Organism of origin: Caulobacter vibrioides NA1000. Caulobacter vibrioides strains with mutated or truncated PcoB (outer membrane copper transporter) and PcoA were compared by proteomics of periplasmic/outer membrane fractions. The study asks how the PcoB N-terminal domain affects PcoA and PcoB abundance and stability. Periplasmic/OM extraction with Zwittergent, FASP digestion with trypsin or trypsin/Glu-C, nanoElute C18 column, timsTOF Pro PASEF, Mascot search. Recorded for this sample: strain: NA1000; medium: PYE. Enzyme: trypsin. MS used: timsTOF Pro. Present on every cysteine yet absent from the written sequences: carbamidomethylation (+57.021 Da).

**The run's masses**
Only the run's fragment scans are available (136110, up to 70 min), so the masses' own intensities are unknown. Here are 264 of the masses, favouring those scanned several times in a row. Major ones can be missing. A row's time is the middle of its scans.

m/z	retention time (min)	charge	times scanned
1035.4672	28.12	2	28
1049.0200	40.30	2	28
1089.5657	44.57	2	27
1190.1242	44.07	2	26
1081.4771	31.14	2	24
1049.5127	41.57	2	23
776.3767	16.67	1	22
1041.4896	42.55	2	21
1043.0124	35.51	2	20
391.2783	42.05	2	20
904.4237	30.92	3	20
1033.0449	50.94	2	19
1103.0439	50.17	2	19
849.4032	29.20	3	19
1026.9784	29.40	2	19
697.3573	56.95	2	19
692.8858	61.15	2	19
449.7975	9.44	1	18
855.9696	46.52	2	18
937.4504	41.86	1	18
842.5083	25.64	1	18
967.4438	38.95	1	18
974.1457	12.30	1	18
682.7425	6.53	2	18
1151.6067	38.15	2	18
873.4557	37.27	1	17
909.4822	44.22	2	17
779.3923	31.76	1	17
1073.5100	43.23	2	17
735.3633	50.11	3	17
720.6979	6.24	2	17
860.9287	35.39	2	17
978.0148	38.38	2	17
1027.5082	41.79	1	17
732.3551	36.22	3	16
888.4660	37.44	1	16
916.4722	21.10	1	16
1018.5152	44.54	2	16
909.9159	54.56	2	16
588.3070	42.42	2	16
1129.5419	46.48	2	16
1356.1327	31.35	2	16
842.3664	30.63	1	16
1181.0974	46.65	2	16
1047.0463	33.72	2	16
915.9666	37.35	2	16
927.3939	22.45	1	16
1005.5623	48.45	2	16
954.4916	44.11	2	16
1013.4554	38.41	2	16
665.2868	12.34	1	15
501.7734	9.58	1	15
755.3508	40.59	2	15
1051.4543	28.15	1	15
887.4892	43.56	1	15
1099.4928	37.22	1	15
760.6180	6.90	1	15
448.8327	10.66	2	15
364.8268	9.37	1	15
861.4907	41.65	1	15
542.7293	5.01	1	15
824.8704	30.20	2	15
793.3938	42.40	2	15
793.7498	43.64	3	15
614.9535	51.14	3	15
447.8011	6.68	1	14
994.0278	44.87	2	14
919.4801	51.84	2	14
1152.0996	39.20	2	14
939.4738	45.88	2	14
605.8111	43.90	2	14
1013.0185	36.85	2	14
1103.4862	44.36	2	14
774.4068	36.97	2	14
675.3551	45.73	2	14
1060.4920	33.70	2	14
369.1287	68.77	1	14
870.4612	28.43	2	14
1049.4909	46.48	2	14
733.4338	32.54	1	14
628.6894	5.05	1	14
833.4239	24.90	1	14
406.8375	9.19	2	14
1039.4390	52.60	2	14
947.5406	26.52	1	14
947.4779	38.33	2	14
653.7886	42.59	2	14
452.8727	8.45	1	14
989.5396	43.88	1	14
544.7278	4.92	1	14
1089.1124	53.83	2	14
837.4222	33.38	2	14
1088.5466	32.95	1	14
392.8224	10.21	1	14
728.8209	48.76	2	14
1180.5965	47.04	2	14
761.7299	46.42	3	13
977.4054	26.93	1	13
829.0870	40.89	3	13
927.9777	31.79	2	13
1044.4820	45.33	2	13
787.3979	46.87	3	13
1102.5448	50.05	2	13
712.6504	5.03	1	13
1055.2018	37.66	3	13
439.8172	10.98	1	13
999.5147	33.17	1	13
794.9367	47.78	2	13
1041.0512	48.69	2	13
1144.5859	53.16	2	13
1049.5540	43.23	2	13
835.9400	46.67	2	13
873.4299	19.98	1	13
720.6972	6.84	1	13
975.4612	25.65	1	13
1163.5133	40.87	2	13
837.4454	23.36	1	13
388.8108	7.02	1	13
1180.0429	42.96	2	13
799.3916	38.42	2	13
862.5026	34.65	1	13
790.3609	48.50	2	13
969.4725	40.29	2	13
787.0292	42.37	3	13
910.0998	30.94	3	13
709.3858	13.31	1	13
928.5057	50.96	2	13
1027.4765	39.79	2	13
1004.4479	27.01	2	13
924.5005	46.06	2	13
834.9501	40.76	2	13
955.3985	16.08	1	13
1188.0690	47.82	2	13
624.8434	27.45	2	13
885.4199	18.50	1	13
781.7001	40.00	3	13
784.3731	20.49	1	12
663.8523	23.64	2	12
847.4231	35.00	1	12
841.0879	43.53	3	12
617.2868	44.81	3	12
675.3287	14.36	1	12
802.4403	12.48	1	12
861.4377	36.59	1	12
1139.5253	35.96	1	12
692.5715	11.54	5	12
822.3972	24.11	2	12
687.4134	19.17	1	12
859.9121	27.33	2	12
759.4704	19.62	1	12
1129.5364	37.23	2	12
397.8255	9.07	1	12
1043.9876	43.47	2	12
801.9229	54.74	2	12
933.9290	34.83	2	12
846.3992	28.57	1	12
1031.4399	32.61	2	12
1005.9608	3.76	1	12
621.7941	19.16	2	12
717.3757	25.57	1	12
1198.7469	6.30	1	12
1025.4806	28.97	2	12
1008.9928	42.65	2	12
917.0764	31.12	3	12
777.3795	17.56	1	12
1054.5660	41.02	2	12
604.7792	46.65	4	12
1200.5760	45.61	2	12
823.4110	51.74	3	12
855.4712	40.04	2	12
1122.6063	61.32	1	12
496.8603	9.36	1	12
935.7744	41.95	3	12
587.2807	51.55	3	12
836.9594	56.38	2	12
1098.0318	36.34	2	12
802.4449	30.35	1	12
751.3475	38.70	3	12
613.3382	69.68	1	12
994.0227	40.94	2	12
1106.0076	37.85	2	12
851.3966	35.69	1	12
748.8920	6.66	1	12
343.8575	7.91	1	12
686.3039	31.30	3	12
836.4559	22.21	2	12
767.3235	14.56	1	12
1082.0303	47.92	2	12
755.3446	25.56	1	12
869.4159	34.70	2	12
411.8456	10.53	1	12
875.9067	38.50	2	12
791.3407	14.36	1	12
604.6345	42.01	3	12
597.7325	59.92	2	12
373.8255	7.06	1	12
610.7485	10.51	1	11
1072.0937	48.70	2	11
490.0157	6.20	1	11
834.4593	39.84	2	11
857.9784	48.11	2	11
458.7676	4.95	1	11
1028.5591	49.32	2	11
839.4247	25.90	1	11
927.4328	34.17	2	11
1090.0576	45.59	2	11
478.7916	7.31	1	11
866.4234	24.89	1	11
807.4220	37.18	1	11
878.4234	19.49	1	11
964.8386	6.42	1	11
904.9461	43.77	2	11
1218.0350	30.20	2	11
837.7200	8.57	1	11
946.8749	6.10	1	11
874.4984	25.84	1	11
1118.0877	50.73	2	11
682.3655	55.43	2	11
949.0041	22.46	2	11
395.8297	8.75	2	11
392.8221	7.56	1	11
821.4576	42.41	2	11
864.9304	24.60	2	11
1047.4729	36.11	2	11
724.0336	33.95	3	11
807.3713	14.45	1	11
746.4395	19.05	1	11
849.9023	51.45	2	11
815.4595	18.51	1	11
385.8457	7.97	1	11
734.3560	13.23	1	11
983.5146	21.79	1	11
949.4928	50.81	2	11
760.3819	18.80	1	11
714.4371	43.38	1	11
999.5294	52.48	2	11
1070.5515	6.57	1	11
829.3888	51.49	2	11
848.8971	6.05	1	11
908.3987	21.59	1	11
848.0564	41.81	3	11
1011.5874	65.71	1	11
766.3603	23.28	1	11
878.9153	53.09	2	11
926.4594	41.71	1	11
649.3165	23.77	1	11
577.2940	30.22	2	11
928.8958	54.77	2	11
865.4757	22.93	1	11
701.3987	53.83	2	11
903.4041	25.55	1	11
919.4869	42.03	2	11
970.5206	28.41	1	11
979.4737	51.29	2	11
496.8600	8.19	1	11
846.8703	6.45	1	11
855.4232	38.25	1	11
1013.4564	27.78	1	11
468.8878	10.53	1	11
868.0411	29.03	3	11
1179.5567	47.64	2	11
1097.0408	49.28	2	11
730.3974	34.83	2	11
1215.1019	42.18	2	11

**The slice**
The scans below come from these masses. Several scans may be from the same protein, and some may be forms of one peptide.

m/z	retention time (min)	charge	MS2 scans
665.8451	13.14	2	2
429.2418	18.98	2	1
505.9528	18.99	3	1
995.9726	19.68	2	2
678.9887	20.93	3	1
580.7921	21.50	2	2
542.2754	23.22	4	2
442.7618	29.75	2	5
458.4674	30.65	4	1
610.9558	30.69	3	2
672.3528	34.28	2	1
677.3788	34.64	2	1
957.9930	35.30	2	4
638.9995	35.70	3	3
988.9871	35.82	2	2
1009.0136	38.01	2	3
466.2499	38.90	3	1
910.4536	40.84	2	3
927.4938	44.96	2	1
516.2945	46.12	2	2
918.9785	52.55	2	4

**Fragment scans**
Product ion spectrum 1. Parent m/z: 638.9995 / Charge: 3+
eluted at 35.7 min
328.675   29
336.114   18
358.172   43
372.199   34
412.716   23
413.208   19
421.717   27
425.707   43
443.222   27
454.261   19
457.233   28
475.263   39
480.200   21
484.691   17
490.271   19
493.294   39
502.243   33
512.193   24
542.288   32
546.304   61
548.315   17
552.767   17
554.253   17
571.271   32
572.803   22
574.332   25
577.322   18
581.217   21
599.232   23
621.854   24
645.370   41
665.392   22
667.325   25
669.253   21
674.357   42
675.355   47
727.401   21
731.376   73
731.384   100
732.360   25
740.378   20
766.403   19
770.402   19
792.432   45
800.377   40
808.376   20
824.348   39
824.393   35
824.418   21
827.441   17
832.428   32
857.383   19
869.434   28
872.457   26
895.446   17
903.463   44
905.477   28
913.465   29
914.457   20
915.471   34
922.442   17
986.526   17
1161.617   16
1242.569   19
Identified fragments:
| m/z | ion |
|---|---|
| 328.675 | y6-H2O++ |
| 358.172 | internal ATGQ |
| 475.263 | y4 |
| 546.304 | y5 |
| 571.271 | b5 |
| 667.325 | b6-NH3 |
| 674.357 | y6 |
| 731.376 | y7 |
| 824.418 | b8-H2O |
| 832.428 | y8 |
| 895.446 | b9-H2O |
| 903.463 | y9 |
| 913.465 | b9 |
Matches:
  LIDNDLASAVATGQASVNR | fairly confident

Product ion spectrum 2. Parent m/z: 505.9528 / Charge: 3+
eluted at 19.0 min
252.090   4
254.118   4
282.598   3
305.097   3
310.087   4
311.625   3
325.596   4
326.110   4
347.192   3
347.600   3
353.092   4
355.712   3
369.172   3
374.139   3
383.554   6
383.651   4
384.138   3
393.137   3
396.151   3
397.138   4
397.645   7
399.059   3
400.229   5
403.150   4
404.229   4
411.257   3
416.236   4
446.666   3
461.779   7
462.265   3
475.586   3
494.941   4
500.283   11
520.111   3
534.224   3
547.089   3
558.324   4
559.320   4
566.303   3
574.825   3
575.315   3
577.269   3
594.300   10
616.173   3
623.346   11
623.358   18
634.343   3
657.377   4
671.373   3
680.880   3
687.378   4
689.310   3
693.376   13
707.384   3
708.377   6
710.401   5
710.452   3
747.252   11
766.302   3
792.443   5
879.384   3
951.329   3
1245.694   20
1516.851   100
Identified fragments:
| m/z | ion |
|---|---|
| 347.192 | y6-NH3++ |
| 355.712 | y6++ |
| 383.554 | y10+++ |
| 400.229 | y3 |
| 461.779 | y8++ |
| 500.283 | precursor-NH3+++ |
| 566.303 | a5 |
| 574.825 | y10++ |
| 577.269 | b5-NH3 |
| 594.300 | b5 |
| 623.358 | y11++ |
| 671.373 | b12++ |
| 693.376 | y6-NH3 |
| 707.384 | b6 |
| 710.401 | y6 |
| 792.443 | y7-NH3 |
| 1245.694 | y11 |
Matches:
  NRPPEIVPGRPQR | confident

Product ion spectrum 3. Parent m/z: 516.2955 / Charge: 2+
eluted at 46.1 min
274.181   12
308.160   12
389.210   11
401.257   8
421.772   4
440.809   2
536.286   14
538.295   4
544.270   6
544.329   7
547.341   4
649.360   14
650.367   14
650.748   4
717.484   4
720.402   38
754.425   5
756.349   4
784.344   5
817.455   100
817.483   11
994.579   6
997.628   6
Identified fragments:
| m/z | ion |
|---|---|
| 389.210 | y3 |
| 536.286 | y4 |
| 649.360 | y5 |
| 720.402 | y6 |
| 817.455 | y7 |
Matches:
  TLPALFDVR | confident

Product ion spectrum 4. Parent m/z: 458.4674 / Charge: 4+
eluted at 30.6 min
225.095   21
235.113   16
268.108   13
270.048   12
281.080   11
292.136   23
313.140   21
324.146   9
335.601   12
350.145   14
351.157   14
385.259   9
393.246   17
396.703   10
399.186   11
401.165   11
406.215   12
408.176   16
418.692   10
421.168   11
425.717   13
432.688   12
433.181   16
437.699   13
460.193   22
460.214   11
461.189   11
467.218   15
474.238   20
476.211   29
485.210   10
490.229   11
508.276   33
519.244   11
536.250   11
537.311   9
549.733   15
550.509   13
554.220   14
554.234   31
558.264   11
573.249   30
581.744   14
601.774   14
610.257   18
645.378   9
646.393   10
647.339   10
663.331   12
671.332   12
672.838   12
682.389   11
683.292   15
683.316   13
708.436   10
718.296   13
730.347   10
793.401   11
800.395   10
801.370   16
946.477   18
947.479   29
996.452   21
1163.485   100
Identified fragments:
| m/z | ion |
|---|---|
| 313.140 | b5++ |
| 393.246 | y3 |
| 396.703 | y6++ |
| 508.276 | y4 |
| 519.244 | y13+++ |
| 663.331 | y11-H2O++ |
| 946.477 | y8 |
Matches:
  FQPDHPYPGFHDFVK | fairly confident

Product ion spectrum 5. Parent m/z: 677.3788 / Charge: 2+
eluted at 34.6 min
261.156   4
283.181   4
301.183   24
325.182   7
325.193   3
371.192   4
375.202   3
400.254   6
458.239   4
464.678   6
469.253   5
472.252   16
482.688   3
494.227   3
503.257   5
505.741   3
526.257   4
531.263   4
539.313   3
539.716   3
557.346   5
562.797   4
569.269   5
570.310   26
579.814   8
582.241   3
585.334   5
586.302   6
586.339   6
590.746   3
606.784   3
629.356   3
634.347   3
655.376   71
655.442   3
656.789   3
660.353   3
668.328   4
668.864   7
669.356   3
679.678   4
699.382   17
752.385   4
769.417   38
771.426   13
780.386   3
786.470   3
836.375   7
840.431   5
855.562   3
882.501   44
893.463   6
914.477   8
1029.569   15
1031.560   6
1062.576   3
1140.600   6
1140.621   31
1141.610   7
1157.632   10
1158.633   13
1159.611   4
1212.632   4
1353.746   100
Identified fragments:
| m/z | ion |
|---|---|
| 301.183 | y3 |
| 325.182 | b3 |
| 375.202 | internal VQF |
| 400.254 | y4 |
| 472.252 | b4 |
| 503.257 | internal QFIN |
| 557.346 | a5 |
| 570.310 | y11-H2O++ |
| 585.334 | b5 |
| 655.376 | y7 |
| 668.864 | precursor-NH3++ |
| 699.382 | b6 |
| 752.385 | y8-NH3 |
| 769.417 | y8 |
| 882.501 | y9 |
| 1029.569 | y10 |
| 1140.600 | y11-NH3 |
| 1141.610 | y11-NH3 M+1 |
| 1157.632 | y11 |
| 1158.633 | y11 M+1 |
| 1353.746 | precursor |
Matches:
  PVQFINPSAVGPK | confident

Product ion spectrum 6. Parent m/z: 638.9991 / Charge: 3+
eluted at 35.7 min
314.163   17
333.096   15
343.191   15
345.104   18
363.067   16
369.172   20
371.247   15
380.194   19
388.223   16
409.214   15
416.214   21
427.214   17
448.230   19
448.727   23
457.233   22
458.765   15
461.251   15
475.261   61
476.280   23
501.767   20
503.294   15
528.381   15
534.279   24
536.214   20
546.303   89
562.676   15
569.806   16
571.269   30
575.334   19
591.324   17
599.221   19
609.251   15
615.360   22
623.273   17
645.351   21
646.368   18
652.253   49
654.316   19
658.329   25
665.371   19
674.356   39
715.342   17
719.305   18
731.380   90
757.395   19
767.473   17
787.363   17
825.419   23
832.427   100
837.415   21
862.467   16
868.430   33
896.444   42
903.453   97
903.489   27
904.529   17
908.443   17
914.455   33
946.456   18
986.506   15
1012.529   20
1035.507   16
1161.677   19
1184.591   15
The same precursor as scan 1 and at about the same time. Shared peaks include that scan's b5, y4, y5, y6, y7, y8 and y9.
Identified fragments:
| m/z | ion |
|---|---|
| 345.104 | internal DND |
| 388.223 | y3 |
| 475.261 | y4 |
| 501.767 | y10++ |
| 546.303 | y5 |
| 571.269 | b5 |
| 674.356 | y6 |
| 731.380 | y7 |
| 832.427 | y8 |
| 896.444 | b9-NH3 |
| 903.453 | y9 |
| 1012.529 | b10 |
Matches:
  LIDNDLASAVATGQASVNR | confident

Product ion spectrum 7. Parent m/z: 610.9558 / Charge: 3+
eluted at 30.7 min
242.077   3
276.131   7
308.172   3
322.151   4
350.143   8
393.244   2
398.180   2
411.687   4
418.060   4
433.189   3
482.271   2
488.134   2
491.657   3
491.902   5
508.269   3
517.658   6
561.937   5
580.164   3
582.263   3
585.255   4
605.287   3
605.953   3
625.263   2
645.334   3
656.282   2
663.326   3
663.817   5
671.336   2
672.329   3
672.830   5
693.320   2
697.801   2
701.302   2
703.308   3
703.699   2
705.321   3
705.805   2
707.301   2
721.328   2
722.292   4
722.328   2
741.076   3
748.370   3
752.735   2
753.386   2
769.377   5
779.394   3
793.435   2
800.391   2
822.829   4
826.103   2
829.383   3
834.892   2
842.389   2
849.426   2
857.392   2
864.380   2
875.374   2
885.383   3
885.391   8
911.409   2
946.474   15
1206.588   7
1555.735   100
The same neutral mass as scan 4, at another charge and at about the same time. Recurring here: scan 4's y3, y4 and y8.
Identified fragments:
| m/z | ion |
|---|---|
| 276.131 | b2 |
| 350.143 | internal PDH |
| 393.244 | y3 |
| 398.180 | internal HPY |
| 508.269 | y4 |
| 561.937 | y14+++ |
| 585.255 | b10-NH3++ |
| 605.287 | precursor-NH3+++ |
| 625.263 | b5 |
| 645.334 | y5 |
| 663.326 | y11-H2O++ |
| 663.817 | y11-NH3++ |
| 672.329 | y11++ |
| 701.302 | internal PGFHDF |
| 721.328 | y12-NH3++ |
| 722.328 | b6 |
| 769.377 | y13-H2O++ |
| 842.389 | y14++ |
| 849.426 | y7 |
| 857.392 | a7 |
| 885.391 | b7 |
| 946.474 | y8 |
| 1206.588 | y10 |
| 1555.735 | y13 |
Matches:
  FQPDHPYPGFHDFVK | confident

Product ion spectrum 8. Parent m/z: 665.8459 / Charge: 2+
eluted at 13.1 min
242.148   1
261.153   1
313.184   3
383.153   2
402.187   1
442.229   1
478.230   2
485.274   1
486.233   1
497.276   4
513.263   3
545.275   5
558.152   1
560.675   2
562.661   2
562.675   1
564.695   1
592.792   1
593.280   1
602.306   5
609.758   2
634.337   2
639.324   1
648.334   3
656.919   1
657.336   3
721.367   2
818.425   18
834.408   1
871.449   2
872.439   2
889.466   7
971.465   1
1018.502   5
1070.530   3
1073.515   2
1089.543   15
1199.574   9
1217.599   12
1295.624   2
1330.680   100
Identified fragments:
| m/z | ion |
|---|---|
| 242.148 | b2 |
| 261.153 | y2 |
| 313.184 | b3 |
| 442.229 | b4 |
| 486.233 | b9++ |
| 497.276 | y4 |
| 513.263 | b5 |
| 545.275 | y10++ |
| 592.792 | b11++ |
| 634.337 | y5 |
| 657.336 | precursor-NH3++ |
| 721.367 | y6 |
| 818.425 | y7 |
| 834.408 | b8 |
| 871.449 | y8-H2O |
| 872.439 | y8-NH3 |
| 889.466 | y8 |
| 971.465 | b9 |
| 1018.502 | y9 |
| 1070.530 | b10 |
| 1089.543 | y10 |
| 1199.574 | y11-H2O |
| 1217.599 | y11 |
| 1330.680 | precursor |
Matches:
  IQAEAPSHHVNK | confident

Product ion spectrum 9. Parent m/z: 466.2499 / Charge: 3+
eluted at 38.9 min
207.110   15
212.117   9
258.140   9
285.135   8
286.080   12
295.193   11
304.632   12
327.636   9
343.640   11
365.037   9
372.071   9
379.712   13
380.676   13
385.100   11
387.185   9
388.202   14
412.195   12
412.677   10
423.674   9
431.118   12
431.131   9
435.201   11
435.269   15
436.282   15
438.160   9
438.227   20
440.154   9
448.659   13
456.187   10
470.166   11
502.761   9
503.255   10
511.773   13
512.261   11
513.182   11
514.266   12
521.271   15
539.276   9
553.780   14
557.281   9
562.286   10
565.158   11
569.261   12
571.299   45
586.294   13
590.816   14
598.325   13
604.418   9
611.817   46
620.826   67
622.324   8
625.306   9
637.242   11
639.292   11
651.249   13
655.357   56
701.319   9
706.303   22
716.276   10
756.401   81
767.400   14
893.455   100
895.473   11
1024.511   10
Identified fragments:
| m/z | ion |
|---|---|
| 285.135 | internal FH |
| 435.269 | y3 |
| 438.227 | y7-H2O++ |
| 511.773 | y8-H2O++ |
| 512.261 | y8-NH3++ |
| 562.286 | y9-H2O++ |
| 571.299 | y9++ |
| 598.325 | y4 |
| 611.817 | b11++ |
| 620.826 | y10++ |
| 655.357 | y5 |
| 756.401 | y6 |
| 893.455 | y7 |
Matches:
  GVVTFHTGYLFR | confident

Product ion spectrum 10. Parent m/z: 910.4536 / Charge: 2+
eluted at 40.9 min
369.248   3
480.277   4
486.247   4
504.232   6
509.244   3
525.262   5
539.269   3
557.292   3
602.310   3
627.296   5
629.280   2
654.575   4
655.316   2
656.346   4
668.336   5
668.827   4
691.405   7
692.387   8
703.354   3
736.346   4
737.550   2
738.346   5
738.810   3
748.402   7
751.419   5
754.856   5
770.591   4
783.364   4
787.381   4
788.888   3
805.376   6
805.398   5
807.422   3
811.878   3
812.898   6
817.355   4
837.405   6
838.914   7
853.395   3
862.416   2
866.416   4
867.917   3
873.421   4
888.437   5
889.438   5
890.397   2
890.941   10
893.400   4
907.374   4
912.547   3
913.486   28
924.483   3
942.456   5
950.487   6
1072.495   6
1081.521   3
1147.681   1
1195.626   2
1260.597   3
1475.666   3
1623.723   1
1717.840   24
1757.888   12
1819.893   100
Identified fragments:
| m/z | ion |
|---|---|
| 539.269 | b5 |
| 748.402 | y7 |
| 837.405 | b16++ |
| 862.416 | y8-NH3 |
| 950.487 | y9 |
| 1072.495 | b10 |
| 1081.521 | y10 |
| 1819.893 | precursor |
Matches:
  TPPGWSLMAMGPPNHVK | fairly confident

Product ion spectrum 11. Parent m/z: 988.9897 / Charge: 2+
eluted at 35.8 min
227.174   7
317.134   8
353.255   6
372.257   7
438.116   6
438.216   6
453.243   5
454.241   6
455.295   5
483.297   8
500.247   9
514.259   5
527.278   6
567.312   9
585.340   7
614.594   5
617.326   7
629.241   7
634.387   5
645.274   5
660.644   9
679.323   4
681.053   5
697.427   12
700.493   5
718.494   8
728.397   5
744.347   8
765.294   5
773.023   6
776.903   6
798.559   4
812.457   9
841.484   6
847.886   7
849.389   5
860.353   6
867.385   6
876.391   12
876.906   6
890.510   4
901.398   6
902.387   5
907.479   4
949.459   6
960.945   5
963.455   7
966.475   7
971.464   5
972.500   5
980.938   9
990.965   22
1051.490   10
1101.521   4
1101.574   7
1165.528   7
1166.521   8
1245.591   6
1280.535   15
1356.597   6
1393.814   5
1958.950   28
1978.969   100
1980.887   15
Identified fragments:
| m/z | ion |
|---|---|
| 227.174 | b2 |
| 483.297 | b5 |
| 567.312 | b6-NH3 |
| 617.326 | y6 |
| 697.427 | b7 |
| 812.457 | b8 |
| 867.385 | y18-NH3++ |
| 966.475 | b11-NH3 |
| 1051.490 | y10 |
| 1165.528 | y12 |
| 1245.591 | b13 |
| 1280.535 | y13 |
Matches:
  LIGQATLDGGGFDDGQSGLR | fairly confident

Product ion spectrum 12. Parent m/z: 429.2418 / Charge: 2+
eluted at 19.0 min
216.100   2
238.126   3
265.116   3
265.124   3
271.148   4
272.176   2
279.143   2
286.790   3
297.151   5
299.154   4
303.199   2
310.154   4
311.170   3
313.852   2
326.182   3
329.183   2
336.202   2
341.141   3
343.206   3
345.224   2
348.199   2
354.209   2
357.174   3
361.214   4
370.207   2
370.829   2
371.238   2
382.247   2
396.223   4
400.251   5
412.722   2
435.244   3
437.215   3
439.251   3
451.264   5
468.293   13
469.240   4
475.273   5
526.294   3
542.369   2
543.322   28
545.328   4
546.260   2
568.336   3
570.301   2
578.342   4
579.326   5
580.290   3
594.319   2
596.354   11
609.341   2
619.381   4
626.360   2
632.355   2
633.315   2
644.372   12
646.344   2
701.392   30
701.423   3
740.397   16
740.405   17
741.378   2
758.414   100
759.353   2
Identified fragments:
| m/z | ion |
|---|---|
| 216.100 | internal GGT |
| 272.176 | y2 |
| 297.151 | b4-H2O |
| 326.182 | y3-NH3 |
| 329.183 | internal GGTL |
| 343.206 | y3 |
| 526.294 | y5-NH3 |
| 543.322 | y5 |
| 626.360 | y6-H2O |
| 644.372 | y6 |
| 701.392 | y7 |
| 740.405 | y8-H2O |
| 741.378 | y8-NH3 |
| 758.414 | y8 |
Matches:
  VGGTLSAPR | confident

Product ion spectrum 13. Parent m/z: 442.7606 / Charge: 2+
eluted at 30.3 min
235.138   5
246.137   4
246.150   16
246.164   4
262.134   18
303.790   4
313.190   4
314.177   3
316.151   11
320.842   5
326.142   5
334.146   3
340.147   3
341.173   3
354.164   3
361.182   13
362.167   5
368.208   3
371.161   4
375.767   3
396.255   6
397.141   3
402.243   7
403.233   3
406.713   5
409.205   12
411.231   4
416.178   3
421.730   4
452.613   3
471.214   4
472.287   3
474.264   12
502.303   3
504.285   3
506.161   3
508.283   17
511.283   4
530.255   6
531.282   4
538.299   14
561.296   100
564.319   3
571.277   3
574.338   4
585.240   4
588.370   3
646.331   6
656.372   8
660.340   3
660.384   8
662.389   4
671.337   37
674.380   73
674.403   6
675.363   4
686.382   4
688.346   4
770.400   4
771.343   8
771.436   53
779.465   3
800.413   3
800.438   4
Identified fragments:
| m/z | ion |
|---|---|
| 316.151 | internal SID |
| 361.182 | y3 |
| 474.264 | y4 |
| 561.296 | y5 |
| 656.372 | y6-H2O |
| 674.380 | y6 |
| 771.436 | y7 |
Matches:
  LPLSIDAR | confident

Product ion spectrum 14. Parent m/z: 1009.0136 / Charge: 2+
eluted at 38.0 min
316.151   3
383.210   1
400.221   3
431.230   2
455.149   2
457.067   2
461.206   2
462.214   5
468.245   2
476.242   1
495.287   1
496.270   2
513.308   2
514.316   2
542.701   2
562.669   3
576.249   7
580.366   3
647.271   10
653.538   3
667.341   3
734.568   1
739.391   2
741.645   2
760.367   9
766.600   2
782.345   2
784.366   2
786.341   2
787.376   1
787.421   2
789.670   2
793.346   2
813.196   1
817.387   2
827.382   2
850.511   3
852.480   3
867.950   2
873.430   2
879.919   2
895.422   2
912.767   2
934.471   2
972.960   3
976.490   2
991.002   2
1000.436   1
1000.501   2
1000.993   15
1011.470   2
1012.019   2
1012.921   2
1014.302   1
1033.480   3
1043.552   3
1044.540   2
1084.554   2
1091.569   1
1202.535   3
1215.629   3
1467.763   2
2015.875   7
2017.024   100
Identified fragments:
| m/z | ion |
|---|---|
| 400.221 | b4 |
| 461.206 | y4 |
| 495.287 | b5-H2O |
| 496.270 | b5-NH3 |
| 513.308 | b5 |
| 647.271 | y6 |
| 760.367 | y7 |
| 873.430 | y8 |
| 879.919 | y17-NH3++ |
| 1000.501 | precursor-NH3++ |
| 1043.552 | b10 |
| 1215.629 | y11 |
| 2017.024 | precursor |
Matches:
  IQGTLSDSQLTIIADGDNR | fairly confident

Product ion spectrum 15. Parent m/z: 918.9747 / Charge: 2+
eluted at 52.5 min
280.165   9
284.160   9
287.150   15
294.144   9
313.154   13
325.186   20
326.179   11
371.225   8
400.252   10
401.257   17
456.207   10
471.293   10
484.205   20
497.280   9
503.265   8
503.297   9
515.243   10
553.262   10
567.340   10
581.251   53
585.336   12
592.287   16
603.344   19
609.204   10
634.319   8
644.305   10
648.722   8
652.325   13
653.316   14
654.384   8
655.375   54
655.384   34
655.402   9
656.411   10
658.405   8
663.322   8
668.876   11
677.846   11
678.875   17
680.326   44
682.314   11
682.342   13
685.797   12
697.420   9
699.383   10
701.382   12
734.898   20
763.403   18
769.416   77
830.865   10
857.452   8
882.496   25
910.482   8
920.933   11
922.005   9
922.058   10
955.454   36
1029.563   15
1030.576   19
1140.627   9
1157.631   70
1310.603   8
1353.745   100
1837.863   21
Compared with scan 5, this peptide measures about 483.19 Da heavier. The peaks in common include that scan's y4, y7, y8, y9, y10 and y11. Shifted by that mass: that scan's b4 to 955.454 (b9 here).
Identified fragments:
| m/z | ion |
|---|---|
| 284.160 | a3 |
| 294.144 | b3-H2O |
| 325.186 | internal PVQ |
| 400.252 | y4 |
| 456.207 | a5 |
| 471.293 | y5 |
| 484.205 | b5 |
| 553.262 | a6 |
| 581.251 | b6 |
| 585.336 | internal PVQFI |
| 652.325 | a7 |
| 655.375 | y7 |
| 668.876 | y13-NH3++ |
| 680.326 | b7 |
| 699.383 | internal PVQFIN |
| 734.898 | y14++ |
| 763.403 | y15++ |
| 769.416 | y8 |
| 882.496 | y9 |
| 910.482 | precursor-NH3++ |
| 955.454 | b9 |
| 1029.563 | y10 |
| 1140.627 | y11-NH3 |
| 1157.631 | y11 |
| 1353.745 | y13 |
Matches:
  [-17.0265]-QSLGDPVQFINPSAVGPK | confident

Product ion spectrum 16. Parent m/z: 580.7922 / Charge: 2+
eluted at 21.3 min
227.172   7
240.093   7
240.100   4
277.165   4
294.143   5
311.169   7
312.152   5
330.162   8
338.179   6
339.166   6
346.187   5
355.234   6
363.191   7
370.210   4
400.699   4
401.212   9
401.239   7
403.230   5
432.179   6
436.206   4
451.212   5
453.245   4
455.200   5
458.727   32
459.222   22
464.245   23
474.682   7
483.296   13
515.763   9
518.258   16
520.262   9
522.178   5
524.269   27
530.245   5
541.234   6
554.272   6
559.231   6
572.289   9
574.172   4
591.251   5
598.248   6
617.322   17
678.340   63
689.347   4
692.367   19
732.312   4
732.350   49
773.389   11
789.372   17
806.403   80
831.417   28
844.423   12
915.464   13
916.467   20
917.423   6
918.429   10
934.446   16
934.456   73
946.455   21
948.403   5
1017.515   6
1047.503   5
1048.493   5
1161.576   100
Identified fragments:
| m/z | ion |
|---|---|
| 312.152 | b3-H2O |
| 330.162 | b3 |
| 403.230 | y5 |
| 518.258 | y6 |
| 572.289 | precursor-NH3++ |
| 617.322 | y7 |
| 732.350 | y8 |
| 831.417 | y9 |
| 946.455 | y10 |
| 1047.503 | y11 |
Matches:
  LTDVDVDAGGAK | confident

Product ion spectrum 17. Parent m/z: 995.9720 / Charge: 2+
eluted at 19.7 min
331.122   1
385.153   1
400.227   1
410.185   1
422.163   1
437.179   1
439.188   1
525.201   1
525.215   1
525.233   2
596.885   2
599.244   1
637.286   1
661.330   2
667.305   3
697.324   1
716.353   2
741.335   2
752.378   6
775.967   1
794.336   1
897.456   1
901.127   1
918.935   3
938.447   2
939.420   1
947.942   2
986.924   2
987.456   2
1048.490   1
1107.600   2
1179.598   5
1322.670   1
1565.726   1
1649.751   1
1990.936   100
Identified fragments:
| m/z | ion |
|---|---|
| 400.227 | y4 |
| 525.201 | b6-NH3 |
| 525.233 | y10-NH3++ |
| 599.244 | b7 |
| 661.330 | y13++ |
| 716.353 | y15-H2O++ |
| 752.378 | y7 |
| 794.336 | b10-H2O |
| 918.935 | y19++ |
| 938.447 | y9 |
| 987.456 | precursor-NH3++ |
| 1048.490 | y10-H2O |
| 1179.598 | y11 |
| 1990.936 | precursor |
Matches:
  GPNGTDGAAALQADSQHGPAR | fairly confident

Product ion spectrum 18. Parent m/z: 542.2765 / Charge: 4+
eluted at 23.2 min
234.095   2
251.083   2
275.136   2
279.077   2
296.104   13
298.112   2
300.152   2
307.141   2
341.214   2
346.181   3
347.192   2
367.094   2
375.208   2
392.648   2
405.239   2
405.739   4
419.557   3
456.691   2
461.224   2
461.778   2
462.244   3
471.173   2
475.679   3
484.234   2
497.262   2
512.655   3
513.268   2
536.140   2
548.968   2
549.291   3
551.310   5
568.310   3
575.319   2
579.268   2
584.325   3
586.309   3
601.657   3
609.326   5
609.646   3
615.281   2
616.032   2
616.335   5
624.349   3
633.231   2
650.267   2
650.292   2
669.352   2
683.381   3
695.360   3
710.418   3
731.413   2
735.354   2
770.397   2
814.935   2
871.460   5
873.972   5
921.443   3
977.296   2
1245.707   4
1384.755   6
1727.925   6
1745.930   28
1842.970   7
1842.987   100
Identified fragments:
| m/z | ion |
|---|---|
| 296.104 | a2 |
| 347.192 | y6-NH3++ |
| 405.239 | y7++ |
| 461.778 | y8++ |
| 548.968 | y14+++ |
| 633.231 | b5-H2O |
| 669.352 | y17+++ |
| 710.418 | y6 |
| 1245.707 | y11 |
| 1384.755 | y12-NH3 |
| 1727.925 | y15-H2O |
| 1745.930 | y15 |
| 1842.987 | y16 |
Matches:
  CYPTENRPPEIVPGRPQR | leaning

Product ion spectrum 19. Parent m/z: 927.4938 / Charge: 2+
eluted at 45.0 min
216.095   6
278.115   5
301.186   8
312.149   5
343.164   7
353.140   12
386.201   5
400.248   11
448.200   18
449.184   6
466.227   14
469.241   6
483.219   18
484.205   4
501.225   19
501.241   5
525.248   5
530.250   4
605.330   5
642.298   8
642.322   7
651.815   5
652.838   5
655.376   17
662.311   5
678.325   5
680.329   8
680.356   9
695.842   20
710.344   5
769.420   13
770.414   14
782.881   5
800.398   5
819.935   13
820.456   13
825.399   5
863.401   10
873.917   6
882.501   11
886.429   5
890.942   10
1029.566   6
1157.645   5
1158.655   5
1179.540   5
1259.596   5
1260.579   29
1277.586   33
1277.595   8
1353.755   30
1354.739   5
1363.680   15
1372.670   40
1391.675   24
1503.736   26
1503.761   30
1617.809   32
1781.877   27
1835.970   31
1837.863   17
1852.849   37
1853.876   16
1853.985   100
Compared with scan 15, this peptide measures about 17.04 Da heavier. The peaks in common include scan 15's y4, y7, y8, y9, y10, y11 and y13.
Identified fragments:
| m/z | ion |
|---|---|
| 216.095 | b2 |
| 301.186 | y3 |
| 312.149 | b3-NH3 |
| 386.201 | b4 |
| 400.248 | y4 |
| 483.219 | b5-H2O |
| 484.205 | b5-NH3 |
| 501.225 | b5 |
| 655.376 | y7 |
| 680.329 | b7-NH3 |
| 769.420 | y8 |
| 819.935 | y16++ |
| 825.399 | b8 |
| 882.501 | y9 |
| 1029.566 | y10 |
| 1157.645 | y11 |
| 1158.655 | y11 M+1 |
| 1353.755 | y13 |
Matches:
  QSLGDPVQFINPSAVGPK | confident

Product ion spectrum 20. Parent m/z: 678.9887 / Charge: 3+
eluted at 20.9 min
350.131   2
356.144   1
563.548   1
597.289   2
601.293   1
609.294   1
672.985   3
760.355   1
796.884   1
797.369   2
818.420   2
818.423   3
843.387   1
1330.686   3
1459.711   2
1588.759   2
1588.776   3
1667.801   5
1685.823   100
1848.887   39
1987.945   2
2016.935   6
Identified fragments:
| m/z | ion |
|---|---|
| 350.131 | b3 |
| 356.144 | internal PEE |
| 597.289 | internal PEEIQ |
| 609.294 | y11++ |
| 672.985 | precursor-H2O+++ |
| 818.423 | y7 |
| 1330.686 | y12 |
| 1459.711 | y13 |
| 1588.776 | y14 |
| 1667.801 | y15-H2O |
| 1685.823 | y15 |
| 1848.887 | y16 |
Matches:
  GEYPEEIQAEAPSHHVNK | fairly confident

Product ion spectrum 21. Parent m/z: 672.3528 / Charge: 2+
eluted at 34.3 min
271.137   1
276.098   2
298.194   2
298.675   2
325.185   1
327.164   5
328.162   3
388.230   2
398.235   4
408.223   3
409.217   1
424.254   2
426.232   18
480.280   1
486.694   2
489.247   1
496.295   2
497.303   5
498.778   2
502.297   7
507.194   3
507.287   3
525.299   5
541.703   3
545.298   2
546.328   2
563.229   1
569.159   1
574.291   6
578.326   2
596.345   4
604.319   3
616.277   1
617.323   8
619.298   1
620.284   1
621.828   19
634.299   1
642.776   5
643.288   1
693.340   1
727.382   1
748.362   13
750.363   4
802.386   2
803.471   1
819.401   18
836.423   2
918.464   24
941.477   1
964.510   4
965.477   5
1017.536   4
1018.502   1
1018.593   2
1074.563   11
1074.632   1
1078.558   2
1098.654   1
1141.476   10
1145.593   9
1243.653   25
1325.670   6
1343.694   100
Identified fragments:
| m/z | ion |
|---|---|
| 325.185 | internal PAGV |
| 327.164 | b4 |
| 398.235 | a5 |
| 408.223 | b5-H2O |
| 424.254 | internal PAGVV |
| 426.232 | b5 |
| 497.303 | a6 |
| 502.297 | y4 |
| 507.287 | b6-H2O |
| 525.299 | b6 |
| 578.326 | b7-H2O |
| 596.345 | b7 |
| 617.323 | y5 |
| 621.828 | y12++ |
| 727.382 | b8 |
| 748.362 | y6 |
| 802.386 | y7-NH3 |
| 819.401 | y7 |
| 918.464 | y8 |
| 941.477 | b10 |
| 1017.536 | y9 |
| 1074.563 | y10 |
| 1145.593 | y11 |
| 1343.694 | precursor |
Matches:
  TPAGVVAMDVVER | confident

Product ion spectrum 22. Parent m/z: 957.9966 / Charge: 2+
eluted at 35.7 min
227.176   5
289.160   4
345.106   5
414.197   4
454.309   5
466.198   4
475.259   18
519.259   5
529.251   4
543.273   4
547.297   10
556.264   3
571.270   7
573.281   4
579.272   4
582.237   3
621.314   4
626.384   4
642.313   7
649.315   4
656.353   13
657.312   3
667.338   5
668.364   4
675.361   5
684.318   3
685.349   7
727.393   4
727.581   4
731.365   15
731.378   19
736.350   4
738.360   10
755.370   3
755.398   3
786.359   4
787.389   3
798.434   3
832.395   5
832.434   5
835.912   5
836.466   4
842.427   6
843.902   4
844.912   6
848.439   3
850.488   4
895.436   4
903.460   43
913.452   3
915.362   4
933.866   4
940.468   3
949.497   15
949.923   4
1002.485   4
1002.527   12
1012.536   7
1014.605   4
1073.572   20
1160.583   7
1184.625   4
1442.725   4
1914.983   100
Same neutral mass as scan 1, in a different charge state and at about the same time. Shared peaks include that scan's b5, b9, y4, y7, y8 and y9.
Identified fragments:
| m/z | ion |
|---|---|
| 227.176 | b2 |
| 289.160 | y2 |
| 345.106 | internal DND |
| 414.197 | internal NDLA |
| 475.259 | y4 |
| 543.273 | a5 |
| 571.270 | b5 |
| 656.353 | y6-H2O |
| 667.338 | b6-NH3 |
| 727.393 | a7 |
| 731.378 | y7 |
| 738.360 | b7-NH3 |
| 755.398 | b7 |
| 787.389 | y16++ |
| 832.434 | y8 |
| 835.912 | y17-H2O++ |
| 842.427 | b8 |
| 844.912 | y17++ |
| 895.436 | b9-H2O |
| 903.460 | y9 |
| 913.452 | b9 |
| 949.497 | precursor-NH3++ |
| 1002.527 | y10 |
| 1012.536 | b10 |
| 1073.572 | y11 |
| 1160.583 | y12 |
| 1184.625 | b12 |
| 1442.725 | y15-NH3 |
| 1914.983 | precursor |
Matches:
  LIDNDLASAVATGQASVNR | confident

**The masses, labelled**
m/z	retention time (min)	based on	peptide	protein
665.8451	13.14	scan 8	IQAEAPSHHVNK	Uncharacterized protein (A0A0H3C3T1)
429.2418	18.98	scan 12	VGGTLSAPR	Translocation and assembly module TamB C-terminal domain-containing protein (A0A0H3C8I6)
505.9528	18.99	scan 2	NRPPEIVPGRPQR	Uncharacterized protein (A0A0H3C3T1)
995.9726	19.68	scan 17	GPNGTDGAAALQADSQHGPAR	Translocation and assembly module TamB C-terminal domain-containing protein (A0A0H3C8I6)
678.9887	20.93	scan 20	GEYPEEIQAEAPSHHVNK	Uncharacterized protein (A0A0H3C3T1)
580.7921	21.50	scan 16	LTDVDVDAGGAK	Translocation and assembly module TamB C-terminal domain-containing protein (A0A0H3C8I6)
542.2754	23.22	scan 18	CYPTENRPPEIVPGRPQR (uncertain)	Uncharacterized protein (A0A0H3C3T1), if the peptide is right
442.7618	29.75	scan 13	LPLSIDAR	Translocation and assembly module TamB C-terminal domain-containing protein (A0A0H3C8I6)
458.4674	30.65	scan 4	FQPDHPYPGFHDFVK	Uncharacterized protein (A0A0H3C3T1)
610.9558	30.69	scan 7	FQPDHPYPGFHDFVK	Uncharacterized protein (A0A0H3C3T1)
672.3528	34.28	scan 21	TPAGVVAMDVVER	Translocation and assembly module TamB C-terminal domain-containing protein (A0A0H3C8I6)
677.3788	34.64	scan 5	PVQFINPSAVGPK	secF
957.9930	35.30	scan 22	LIDNDLASAVATGQASVNR	Translocation and assembly module TamB C-terminal domain-containing protein (A0A0H3C8I6)
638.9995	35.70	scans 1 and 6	LIDNDLASAVATGQASVNR	Translocation and assembly module TamB C-terminal domain-containing protein (A0A0H3C8I6)
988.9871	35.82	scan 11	LIGQATLDGGGFDDGQSGLR	Translocation and assembly module TamB C-terminal domain-containing protein (A0A0H3C8I6)
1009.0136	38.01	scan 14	IQGTLSDSQLTIIADGDNR	Translocation and assembly module TamB C-terminal domain-containing protein (A0A0H3C8I6)
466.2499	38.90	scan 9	GVVTFHTGYLFR	Uncharacterized protein (A0A0H3C3T1)
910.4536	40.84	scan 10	TPPGWSLMAMGPPNHVK	Uncharacterized protein (A0A0H3C3T1)
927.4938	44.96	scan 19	QSLGDPVQFINPSAVGPK	secF
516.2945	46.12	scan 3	TLPALFDVR	O-antigen polymerase (A0A0H3C5B6)
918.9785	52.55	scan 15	[-17.0265]-QSLGDPVQFINPSAVGPK	secF

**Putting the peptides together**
- Scans 1, 6, 11, 12, 13, 14, 16, 17, 21 and 22: 8 peptides of Translocation and assembly module TamB C-terminal domain-containing protein (CCNA_01676, A0A0H3C8I6). These scans cover residues 598-606, 635-655, 669-680, 759-766, 904-922, 995-1014, 1069-1087 and 1112-1124 of its 1373 residues.
- Scans 2, 4, 7, 8, 9, 10 and 20: 6 peptides of Uncharacterized protein (CCNA_00111, A0A0H3C3T1). These scans cover residues 10-22, 70-84, 90-118 and 221-238 of its 248 residues. Scan 18 may belong here too.
- Scans 5, 15 and 19: 2 peptides of Protein-export membrane protein SecF (secF, A0A0H3C9F6). These scans cover residues 122-139 of its 321 residues.